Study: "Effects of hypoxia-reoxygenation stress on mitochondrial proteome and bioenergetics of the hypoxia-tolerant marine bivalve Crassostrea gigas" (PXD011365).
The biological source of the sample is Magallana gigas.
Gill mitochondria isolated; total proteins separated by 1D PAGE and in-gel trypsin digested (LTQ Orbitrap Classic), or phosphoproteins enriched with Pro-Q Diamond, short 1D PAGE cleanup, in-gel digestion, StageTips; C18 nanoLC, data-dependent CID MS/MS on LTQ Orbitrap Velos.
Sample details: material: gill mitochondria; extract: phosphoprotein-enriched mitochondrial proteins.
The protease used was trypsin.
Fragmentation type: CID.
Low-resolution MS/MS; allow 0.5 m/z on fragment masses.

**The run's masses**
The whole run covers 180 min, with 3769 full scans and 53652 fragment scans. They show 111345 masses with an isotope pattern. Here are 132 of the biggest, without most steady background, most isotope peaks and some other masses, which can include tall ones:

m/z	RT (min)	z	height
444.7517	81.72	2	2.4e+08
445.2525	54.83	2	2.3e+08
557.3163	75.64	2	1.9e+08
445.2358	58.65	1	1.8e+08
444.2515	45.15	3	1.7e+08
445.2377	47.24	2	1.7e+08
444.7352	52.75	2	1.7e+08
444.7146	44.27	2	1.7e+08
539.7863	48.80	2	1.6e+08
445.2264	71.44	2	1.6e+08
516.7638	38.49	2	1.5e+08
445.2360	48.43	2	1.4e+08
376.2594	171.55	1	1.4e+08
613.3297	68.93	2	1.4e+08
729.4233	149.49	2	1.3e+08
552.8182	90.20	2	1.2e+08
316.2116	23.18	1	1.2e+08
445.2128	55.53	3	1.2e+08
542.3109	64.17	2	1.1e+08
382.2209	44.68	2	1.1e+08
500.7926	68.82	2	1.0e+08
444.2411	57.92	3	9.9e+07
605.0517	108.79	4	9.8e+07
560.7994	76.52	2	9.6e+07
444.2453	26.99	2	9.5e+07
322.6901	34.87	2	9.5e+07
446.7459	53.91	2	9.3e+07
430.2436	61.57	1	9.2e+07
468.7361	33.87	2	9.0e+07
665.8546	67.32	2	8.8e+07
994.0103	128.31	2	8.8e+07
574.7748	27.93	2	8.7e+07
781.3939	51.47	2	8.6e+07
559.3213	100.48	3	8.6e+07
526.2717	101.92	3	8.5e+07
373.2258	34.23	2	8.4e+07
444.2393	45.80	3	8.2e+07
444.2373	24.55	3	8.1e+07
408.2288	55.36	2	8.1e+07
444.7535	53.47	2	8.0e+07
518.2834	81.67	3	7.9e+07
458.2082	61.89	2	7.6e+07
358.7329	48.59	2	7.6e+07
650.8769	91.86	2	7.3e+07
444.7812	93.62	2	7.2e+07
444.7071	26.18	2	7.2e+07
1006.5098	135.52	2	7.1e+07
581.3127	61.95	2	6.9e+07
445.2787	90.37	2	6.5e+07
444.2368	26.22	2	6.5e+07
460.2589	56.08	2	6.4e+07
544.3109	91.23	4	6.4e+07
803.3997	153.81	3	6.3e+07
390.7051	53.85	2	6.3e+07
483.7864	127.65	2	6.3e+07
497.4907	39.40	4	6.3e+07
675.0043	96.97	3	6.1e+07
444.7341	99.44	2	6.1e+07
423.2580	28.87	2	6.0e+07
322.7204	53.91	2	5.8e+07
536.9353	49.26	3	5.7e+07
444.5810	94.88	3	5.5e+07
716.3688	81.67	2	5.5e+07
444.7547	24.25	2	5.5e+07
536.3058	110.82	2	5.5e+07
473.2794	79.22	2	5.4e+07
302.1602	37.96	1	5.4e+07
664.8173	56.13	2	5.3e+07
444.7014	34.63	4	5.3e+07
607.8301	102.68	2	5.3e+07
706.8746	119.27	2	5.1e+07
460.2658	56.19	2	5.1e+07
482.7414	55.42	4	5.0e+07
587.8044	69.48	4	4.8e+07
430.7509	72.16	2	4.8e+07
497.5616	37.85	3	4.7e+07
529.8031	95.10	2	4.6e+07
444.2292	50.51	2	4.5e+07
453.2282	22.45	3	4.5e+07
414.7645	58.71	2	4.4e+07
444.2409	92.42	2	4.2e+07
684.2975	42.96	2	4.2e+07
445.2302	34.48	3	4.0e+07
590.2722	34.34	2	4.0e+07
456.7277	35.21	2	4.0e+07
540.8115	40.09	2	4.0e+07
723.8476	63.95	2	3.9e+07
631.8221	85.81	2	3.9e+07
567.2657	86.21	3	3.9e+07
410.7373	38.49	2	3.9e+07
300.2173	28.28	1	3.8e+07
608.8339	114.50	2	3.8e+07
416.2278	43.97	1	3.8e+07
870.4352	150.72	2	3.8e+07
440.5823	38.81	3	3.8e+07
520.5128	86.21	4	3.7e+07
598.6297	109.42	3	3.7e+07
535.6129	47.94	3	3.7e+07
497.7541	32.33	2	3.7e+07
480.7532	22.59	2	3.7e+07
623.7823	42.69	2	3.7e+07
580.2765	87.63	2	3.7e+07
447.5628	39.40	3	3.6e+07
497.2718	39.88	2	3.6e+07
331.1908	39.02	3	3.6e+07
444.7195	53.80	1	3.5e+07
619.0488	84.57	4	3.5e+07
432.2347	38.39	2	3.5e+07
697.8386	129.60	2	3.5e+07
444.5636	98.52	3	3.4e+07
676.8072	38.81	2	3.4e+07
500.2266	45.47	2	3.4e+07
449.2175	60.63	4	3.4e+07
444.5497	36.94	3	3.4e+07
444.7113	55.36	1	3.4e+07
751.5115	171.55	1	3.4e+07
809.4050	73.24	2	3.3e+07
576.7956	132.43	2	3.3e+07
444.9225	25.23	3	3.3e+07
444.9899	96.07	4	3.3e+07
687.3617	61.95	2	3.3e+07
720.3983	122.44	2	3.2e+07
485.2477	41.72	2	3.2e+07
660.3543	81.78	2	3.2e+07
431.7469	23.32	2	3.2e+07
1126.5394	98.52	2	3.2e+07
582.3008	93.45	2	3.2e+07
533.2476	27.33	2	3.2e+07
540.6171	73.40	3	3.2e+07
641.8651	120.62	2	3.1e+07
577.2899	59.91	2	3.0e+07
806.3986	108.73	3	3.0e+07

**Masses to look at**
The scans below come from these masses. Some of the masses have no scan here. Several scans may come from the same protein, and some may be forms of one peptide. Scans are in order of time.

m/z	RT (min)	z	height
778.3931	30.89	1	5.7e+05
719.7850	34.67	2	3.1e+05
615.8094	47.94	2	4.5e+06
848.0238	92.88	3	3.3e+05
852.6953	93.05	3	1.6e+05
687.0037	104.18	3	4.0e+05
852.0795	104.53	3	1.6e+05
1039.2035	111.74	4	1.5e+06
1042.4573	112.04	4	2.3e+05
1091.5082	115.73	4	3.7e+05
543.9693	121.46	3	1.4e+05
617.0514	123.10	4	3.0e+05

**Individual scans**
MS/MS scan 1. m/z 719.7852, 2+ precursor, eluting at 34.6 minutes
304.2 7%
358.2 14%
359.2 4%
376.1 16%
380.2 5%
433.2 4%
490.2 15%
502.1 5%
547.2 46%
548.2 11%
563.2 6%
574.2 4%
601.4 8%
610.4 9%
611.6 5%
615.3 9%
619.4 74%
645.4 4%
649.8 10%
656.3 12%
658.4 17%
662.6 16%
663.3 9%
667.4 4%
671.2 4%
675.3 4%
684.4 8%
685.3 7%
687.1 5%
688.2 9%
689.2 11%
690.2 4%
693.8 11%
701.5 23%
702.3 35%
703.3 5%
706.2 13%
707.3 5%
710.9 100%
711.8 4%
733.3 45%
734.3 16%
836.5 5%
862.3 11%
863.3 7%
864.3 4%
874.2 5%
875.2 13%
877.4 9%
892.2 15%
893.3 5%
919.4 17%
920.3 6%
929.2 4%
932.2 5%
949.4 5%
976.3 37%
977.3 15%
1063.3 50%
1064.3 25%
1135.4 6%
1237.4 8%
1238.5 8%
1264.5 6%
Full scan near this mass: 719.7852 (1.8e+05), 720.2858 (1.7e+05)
Fragment ions: 304.2 -> y2 +ER; 433.2 -> y3 +E; 490.2 -> y4 +G; 547.2 -> y5 +G; 733.3 -> y6 +W; 862.3 -> y7 +E; 919.4 -> y8 +G; 976.3 -> y9 +G; 1063.3 -> y10 +S; 1237.4 -> y11 +C(pam); 619.4 -> y11++; 376.1 -> b3 +NSC(pam); 706.2 -> b7; 892.2 -> b8 +W; 949.4 -> b9 +G; 1135.4 -> b11 +GE; 1264.5 -> b12 +E; 610.4 -> y11-H2O++; 502.1 -> b5-H2O; 688.2 -> b7-H2O; 689.2 -> b7-NH3; 874.2 -> b8-H2O; 875.2 -> b8-NH3; 932.2 -> b9-NH3; 358.2 -> b3-H2O or y6-H2O++; 710.9 -> parent-H2O++; 548.2 -> y5 isotope; 690.2 -> b7-NH3 isotope; 707.3 -> b7 isotope; 734.3 -> y6 isotope; 863.3 -> y7 isotope; 893.3 -> b8 isotope; 920.3 -> y8 isotope; 977.3 -> y9 isotope; 1064.3 -> y10 isotope
Top hit: NSC(pam)SGGEWGGEER
P(correct): 0.90
Competing matches: none found

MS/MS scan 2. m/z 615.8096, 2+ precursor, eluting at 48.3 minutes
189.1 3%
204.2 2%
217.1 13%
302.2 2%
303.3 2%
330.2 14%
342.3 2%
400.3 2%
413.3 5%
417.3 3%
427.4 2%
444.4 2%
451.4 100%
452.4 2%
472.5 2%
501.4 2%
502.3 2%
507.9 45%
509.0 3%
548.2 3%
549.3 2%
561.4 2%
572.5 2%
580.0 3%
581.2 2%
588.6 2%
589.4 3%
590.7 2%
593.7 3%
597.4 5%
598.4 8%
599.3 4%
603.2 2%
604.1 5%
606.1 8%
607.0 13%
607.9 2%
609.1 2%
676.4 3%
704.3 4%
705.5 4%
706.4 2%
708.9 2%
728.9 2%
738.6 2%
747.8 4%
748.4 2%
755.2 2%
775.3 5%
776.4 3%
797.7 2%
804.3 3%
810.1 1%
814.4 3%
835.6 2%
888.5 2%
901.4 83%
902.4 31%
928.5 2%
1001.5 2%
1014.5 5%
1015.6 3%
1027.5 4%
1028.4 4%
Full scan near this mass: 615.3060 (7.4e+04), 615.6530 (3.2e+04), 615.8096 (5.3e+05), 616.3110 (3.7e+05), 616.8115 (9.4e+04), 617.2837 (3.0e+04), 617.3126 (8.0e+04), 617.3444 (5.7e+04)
Fragment ions: 204.2 -> y2 +GK; 417.3 -> y4 +NV; 548.2 -> y5 +M; 676.4 -> y6 +Q; 901.4 -> y8 +PQ; 451.4 -> y8++; 1014.5 -> y9 +I; 507.9 -> y9++; 217.1 -> b2 +SE; 330.2 -> b3 +I; 814.4 -> b7; 1027.5 -> b9 +NV; 189.1 -> a2; 302.2 -> a3; 607.0 -> parent-H2O++; 902.4 -> y8 isotope; 1015.6 -> y9 isotope; 1028.4 -> b9 isotope
Top hit: SEIPQQMNVGK
P(correct): 0.99
Competing matches: none found

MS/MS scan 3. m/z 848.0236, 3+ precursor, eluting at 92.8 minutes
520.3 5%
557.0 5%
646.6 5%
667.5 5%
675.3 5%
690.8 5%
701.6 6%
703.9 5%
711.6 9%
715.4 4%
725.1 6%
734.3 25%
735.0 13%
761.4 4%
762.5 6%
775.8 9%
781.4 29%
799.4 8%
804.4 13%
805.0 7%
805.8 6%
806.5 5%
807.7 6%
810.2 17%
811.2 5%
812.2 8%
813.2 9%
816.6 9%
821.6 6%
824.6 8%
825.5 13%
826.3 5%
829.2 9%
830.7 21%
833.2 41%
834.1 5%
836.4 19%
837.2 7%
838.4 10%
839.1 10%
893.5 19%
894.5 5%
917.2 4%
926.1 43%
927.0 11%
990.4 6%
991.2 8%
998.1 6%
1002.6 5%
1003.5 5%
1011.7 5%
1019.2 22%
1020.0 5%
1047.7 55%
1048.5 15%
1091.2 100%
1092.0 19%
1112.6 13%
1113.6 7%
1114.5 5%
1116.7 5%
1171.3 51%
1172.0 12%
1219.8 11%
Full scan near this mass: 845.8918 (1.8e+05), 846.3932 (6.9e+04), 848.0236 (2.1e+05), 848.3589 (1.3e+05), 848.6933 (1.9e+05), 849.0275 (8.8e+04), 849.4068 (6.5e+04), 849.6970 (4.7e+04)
Fragment ions: 520.3 -> y4; 667.5 -> y5 +F; 893.5 -> y7 +PE; 711.6 -> y11++; 775.8 -> y12++ +E; 804.4 -> y13++ +G; 833.2 -> y14++ +G; 926.1 -> y15++ +W; 1019.2 -> y17++ +GE; 1047.7 -> y18++ +G; 1091.2 -> y19++ +S; 1171.3 -> y20++ +C(cam); 781.4 -> y20+++; 810.2 -> y21+++ +S; 703.9 -> b13++; 761.4 -> b14++ +D; 825.5 -> b15++ +Q; 675.3 -> b7-NH3; 894.5 -> y7 isotope
Top hit: NSC(cam)SGGEWGGEERDQPEFPFEK
P(correct): 0.99
Competing matches: none found

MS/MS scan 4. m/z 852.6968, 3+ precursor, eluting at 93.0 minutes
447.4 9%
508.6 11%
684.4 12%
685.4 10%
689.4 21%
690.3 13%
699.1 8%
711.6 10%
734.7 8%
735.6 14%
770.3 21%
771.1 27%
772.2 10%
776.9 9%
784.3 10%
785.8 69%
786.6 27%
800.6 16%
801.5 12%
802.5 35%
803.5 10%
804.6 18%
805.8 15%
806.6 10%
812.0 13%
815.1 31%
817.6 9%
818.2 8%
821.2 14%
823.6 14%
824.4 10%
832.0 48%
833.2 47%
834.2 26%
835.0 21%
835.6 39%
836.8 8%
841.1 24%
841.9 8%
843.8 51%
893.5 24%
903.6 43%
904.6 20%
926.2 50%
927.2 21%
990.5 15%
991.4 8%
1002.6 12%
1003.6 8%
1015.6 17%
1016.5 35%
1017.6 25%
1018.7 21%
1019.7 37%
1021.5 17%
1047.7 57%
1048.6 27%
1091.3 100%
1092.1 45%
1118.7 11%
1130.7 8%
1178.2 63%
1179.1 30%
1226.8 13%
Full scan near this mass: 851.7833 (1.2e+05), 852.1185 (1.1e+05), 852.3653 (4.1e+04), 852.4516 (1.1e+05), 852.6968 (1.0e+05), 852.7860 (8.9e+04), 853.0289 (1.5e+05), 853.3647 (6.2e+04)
Against scan 3, this peptide measures about 14.02 Da heavier. Recurring here: that scan's y7, y11++, y13++, y15++, y18++ and y19++. Shifted by that mass, divided by the ion's charge: that scan's y20++ to 1178.2, y20+++ to 785.8, y21+++ to 815.1.
Fragment ions: 893.5 -> y7; 447.4 -> y7++; 1021.5 -> y8 +Q; 711.6 -> y11++ +ERD; 804.6 -> y13++ +GE; 926.2 -> y15++ +WG; 990.5 -> y16++ +E; 1047.7 -> y18++ +GG; 1091.3 -> y19++ +S; 1178.2 -> y20++ +C(pam); 785.8 -> y20+++; 815.1 -> y21+++ +S
Top hit: NSC(pam)SGGEWGGEERDQPEFPFEK
P(correct): 0.90
Competing matches: none found

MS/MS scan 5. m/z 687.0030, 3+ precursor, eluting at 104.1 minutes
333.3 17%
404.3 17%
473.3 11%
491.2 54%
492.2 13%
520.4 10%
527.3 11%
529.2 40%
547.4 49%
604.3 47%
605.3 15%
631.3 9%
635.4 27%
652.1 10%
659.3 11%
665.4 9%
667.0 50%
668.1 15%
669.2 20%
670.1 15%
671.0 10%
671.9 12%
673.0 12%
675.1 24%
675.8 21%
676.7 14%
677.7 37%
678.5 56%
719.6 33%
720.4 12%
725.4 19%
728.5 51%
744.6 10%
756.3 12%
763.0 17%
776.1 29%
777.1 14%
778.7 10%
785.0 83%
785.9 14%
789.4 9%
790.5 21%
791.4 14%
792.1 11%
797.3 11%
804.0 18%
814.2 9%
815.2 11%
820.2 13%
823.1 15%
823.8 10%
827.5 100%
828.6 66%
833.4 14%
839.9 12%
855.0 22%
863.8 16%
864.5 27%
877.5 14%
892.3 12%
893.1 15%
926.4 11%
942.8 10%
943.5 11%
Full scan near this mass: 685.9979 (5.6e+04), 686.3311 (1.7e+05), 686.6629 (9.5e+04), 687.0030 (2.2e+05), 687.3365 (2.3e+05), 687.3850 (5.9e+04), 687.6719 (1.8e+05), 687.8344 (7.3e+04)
Fragment ions: 333.3 -> y3 +GTR; 404.3 -> y4 +A; 491.2 -> y5 +S; 604.3 -> y6 +I; 790.5 -> y7 +W; 877.5 -> y8 +S; 527.3 -> b10++; 728.5 -> b13++ +ESW; 785.0 -> b14++ +I; 473.3 -> y5-H2O; 492.2 -> y5 isotope; 605.3 -> y6 isotope
Top hit: GVHQALNAFDESWISAGTR
P(correct): 0.99
Competing matches: none found

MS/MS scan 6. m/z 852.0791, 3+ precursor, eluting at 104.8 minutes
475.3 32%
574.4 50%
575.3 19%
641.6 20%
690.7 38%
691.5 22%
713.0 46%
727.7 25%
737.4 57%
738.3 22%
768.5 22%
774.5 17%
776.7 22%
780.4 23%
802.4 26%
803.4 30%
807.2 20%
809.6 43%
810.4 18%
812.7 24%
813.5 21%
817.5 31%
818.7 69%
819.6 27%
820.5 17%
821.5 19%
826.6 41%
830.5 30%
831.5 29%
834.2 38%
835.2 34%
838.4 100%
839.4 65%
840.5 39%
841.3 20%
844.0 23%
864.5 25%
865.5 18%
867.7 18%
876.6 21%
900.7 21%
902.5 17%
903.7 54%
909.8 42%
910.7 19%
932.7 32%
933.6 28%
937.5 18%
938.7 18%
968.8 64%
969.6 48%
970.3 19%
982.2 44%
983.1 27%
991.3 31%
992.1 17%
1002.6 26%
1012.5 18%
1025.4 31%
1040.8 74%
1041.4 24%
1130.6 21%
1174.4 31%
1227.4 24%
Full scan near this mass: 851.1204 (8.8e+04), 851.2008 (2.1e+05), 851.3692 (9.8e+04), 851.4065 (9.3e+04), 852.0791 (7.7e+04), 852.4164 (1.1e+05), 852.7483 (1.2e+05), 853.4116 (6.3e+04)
Fragment ions: 475.3 -> y4; 574.4 -> y5 +V; 737.4 -> y6 +Y; 838.4 -> y7 +T; 937.5 -> y8 +V; 713.0 -> y12++; 812.7 -> y14++ +AQ; 876.6 -> y15++ +Q; 968.8 -> y17++ +AI; 1025.4 -> y18++ +I; 780.4 -> y20+++ +C(cam)E; 803.4 -> b7; 1002.6 -> b9 +QA; 1130.6 -> b10 +Q; 809.6 -> b14++; 909.8 -> b16++ +VT; 991.3 -> b17++ +Y; 1040.8 -> b18++ +V; 867.7 -> y15-H2O++; 575.3 -> y5 isotope; 738.3 -> y6 isotope; 839.4 -> y7 isotope
Top hit: DTC(cam)EIAIQAQPDKFVTYVN(deam)GQR
P(correct): 0.85
Competing matches: DTC(cam)EIAIQAQPDKFVTYVNGQ(deam)R, 0.10

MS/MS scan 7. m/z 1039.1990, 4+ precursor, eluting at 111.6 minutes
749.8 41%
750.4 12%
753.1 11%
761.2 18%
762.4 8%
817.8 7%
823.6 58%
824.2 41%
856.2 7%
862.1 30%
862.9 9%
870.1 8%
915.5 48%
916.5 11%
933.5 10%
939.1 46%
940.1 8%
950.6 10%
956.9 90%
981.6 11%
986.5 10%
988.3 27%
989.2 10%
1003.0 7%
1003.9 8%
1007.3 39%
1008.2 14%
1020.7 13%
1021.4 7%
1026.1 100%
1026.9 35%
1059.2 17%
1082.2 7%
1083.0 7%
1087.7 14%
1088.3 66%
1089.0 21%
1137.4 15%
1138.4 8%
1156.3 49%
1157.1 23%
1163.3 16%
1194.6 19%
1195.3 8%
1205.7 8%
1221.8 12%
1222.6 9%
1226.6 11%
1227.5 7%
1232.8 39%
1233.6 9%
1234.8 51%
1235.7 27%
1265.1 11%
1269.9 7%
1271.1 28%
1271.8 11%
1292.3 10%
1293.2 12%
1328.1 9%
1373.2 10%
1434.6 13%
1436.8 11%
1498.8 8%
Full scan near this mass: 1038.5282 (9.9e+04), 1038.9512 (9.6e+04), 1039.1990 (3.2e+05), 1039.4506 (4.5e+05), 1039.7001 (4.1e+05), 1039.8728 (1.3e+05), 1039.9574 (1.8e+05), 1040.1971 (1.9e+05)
Fragment ions: 950.6 -> y16++; 862.1 -> y22+++; 915.5 -> y23+++ +C(cam); 939.1 -> y24+++ +A; 988.3 -> y25+++ +F; 1088.3 -> y28+++ +SVN; 1137.4 -> y29+++ +F; 1156.3 -> y30+++ +G; 1232.8 -> y32+++ +ND; 1271.1 -> y33+++ +D; 1234.8 -> y21++ or b23-H2O++
Top hit: GASQDNDGFSVNFAC(cam)DPDNENC(cam)AFHFNPRPN(deam)EGVVVR
P(correct): 0.15
Competing matches: GASQDNDGFSVNFAC(cam)DPDNEN(deam)C(cam)AFHFNPRPNEGVVVR, 0.10; GASQDNDGFSVNFAC(cam)DPDNENC(cam)AFHFN(deam)PRPNEGVVVR, 0.10; GASQDNDGFSVN(deam)FAC(cam)DPDNENC(cam)AFHFNPRPNEGVVVR, 0.10

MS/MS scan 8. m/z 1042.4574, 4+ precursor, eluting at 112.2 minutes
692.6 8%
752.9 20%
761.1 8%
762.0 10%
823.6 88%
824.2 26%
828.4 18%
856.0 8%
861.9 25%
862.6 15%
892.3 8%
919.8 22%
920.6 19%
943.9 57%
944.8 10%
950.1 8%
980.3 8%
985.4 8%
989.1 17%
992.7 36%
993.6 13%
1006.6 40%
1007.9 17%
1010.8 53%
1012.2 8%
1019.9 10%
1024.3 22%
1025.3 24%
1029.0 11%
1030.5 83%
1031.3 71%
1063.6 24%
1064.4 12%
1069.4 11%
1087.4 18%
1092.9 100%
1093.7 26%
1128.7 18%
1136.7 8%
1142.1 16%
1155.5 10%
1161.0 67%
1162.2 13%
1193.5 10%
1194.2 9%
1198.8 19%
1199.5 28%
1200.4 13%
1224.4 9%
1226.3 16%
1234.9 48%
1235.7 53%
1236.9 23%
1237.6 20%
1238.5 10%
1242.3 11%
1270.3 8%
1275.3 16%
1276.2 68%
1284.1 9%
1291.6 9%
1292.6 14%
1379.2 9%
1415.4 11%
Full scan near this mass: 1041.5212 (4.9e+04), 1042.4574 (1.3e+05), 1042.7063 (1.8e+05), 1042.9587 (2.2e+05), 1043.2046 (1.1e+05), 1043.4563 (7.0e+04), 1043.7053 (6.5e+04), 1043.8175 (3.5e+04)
Fragment ions: nothing assigned
Top hit: unassigned

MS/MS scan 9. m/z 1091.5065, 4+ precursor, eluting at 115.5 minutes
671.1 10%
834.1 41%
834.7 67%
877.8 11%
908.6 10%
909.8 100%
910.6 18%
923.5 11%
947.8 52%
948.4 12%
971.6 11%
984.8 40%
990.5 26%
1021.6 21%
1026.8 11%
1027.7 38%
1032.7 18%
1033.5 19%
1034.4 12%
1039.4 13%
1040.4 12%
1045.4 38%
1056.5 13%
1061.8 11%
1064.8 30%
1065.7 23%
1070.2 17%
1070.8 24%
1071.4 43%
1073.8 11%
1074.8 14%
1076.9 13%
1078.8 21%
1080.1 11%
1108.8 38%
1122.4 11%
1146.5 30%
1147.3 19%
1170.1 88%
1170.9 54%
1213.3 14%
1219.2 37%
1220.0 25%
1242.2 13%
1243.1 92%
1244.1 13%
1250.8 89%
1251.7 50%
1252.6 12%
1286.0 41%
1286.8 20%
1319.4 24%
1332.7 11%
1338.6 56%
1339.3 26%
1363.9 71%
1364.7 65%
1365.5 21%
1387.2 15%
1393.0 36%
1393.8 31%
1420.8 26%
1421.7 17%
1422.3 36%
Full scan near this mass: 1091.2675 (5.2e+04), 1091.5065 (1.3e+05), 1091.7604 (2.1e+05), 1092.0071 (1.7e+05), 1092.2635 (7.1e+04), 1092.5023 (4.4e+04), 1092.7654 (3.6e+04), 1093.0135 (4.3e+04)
Fragment ions: 671.1 -> y11++; 1122.4 -> y19++; 1250.8 -> y21++ +PC(cam); 834.1 -> y21+++; 1363.9 -> y23++ +PE; 909.8 -> y23+++; 1420.8 -> y24++ +N; 947.8 -> y24+++; 1070.8 -> y27+++ +LQQ; 1170.1 -> y30+++ +AIN; 1219.2 -> y31+++ +F; 1286.0 -> y33+++ +EA; 1338.6 -> y35+++ +GT; 1393.0 -> y36+++ +Y; 1039.4 -> b10; 1146.5 -> b21++ or y29+++
Top hit: VSYGTEAFAINLQQNPEPC(cam)DGEVAFHFNPRPGEQQC(cam)VR selected as M+1
P(correct): 0.55
Competing matches: VSYGTEAFAINLQQNPEPC(cam)DGEVAFHFN(deam)PRPGEQQC(cam)VR, 0.05; VSYGTEAFAINLQQNPEPC(cam)DGEVAFHFNPRPGEQQ(deam)C(cam)VR, 0.05; VSYGTEAFAINLQQNPEPC(cam)DGEVAFHFNPRPGEQ(deam)QC(cam)VR, 0.05

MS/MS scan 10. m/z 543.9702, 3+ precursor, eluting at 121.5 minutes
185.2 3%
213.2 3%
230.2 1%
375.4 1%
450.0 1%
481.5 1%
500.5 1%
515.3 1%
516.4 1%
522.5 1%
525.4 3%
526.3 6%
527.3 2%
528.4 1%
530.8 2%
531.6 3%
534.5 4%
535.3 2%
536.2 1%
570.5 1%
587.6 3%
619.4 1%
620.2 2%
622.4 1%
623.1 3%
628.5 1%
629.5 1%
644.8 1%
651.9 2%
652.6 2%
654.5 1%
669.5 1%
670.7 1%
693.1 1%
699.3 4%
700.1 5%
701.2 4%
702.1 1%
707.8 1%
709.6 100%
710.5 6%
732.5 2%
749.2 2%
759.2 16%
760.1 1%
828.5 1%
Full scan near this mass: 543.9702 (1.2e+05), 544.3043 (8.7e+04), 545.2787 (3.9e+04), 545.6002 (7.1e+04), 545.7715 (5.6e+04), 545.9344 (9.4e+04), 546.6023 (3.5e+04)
Fragment ions: 530.8 -> y9++; 587.6 -> y10++ +L; 651.9 -> y11++ +E; 709.6 -> y12++ +D; 759.2 -> y13++ +V; 213.2 -> b2 +IV; 185.2 -> a2
Top hit: IVDELVTKLEDEVK
P(correct): 0.99
Competing matches: none found

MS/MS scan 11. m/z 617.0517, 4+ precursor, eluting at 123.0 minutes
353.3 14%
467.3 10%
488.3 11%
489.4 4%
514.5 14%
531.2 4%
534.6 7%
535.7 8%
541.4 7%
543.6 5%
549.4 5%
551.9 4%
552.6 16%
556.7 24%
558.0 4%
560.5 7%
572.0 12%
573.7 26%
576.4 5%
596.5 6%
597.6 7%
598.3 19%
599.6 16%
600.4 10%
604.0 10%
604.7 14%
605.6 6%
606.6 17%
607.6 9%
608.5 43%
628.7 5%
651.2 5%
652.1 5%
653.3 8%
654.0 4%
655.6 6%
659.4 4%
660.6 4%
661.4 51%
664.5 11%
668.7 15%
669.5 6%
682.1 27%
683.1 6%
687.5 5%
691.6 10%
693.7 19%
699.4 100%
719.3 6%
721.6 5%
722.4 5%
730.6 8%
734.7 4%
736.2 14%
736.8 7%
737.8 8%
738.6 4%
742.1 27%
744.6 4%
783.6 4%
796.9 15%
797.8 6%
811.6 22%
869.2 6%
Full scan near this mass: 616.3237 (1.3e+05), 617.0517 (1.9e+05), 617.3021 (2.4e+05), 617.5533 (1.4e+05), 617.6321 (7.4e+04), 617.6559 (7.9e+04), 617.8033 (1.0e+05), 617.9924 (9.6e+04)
Fragment ions: 531.2 -> y5; 514.5 -> y9++; 682.1 -> y12++ +GYD; 573.7 -> y15+++ +NNK; 661.4 -> y17+++ +FD; 699.4 -> y18+++ +N; 552.6 -> b9++; 467.3 -> b4-H2O; 572.0 -> y10++ or b10-H2O++
Top hit: ELQNFDNNKGYDFLVHAIGDR
P(correct): 0.98
Competing matches: none found

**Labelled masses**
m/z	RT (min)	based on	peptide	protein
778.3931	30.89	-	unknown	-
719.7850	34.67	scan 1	NSC(pam)SGGEWGGEER	Galectin domain-containing protein (A0A8W8I6M7)
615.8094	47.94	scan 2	SEIPQQMNVGK	Galectin domain-containing protein (A0A8W8I6M7)
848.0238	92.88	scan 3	NSC(cam)SGGEWGGEERDQPEFPFEK	Galectin domain-containing protein (A0A8W8I6M7)
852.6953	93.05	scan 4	NSC(pam)SGGEWGGEERDQPEFPFEK	Galectin domain-containing protein (A0A8W8I6M7)
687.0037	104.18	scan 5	GVHQALNAFDESWISAGTR	Amidohydrolase 3 domain-containing protein (A0A8W8J3Z7)
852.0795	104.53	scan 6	DTC(cam)EIAIQAQPDKFVTYVN(deam)GQR (site uncertain)	Galectin domain-containing protein (A0A8W8I6M7)
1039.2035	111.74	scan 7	GASQDNDGFSVNFAC(cam)DPDNENC(cam)AFHFNPRPN(deam)EGVVVR (only a guess)	Galectin domain-containing protein (A0A8W8I6M7), if the peptide is right
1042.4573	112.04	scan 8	unknown	-
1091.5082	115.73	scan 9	VSYGTEAFAINLQQNPEPC(cam)DGEVAFHFNPRPGEQQC(cam)VR selected as M+1 (uncertain)	Galectin domain-containing protein (A0A8W8I6M7), if the peptide is right
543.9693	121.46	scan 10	IVDELVTKLEDEVK	Uncharacterized protein (A0A8W8KMN9)
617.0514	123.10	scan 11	ELQNFDNNKGYDFLVHAIGDR	Amidohydrolase 3 domain-containing protein (A0A8W8J3Z7)

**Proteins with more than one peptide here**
- Scans 1, 2, 3, 4 and 6: 4 peptides of Galectin domain-containing protein (A0A8W8I6M7, Magallana gigas). These scans cover residues 153-163, 481-502 and 504-525 of its 555 residues. Scans 7 and 9 may belong here too.
- Scans 5 and 11: 2 peptides of Amidohydrolase 3 domain-containing protein (A0A8W8J3Z7, Magallana gigas). These scans cover residues 354-393 of its 586 residues.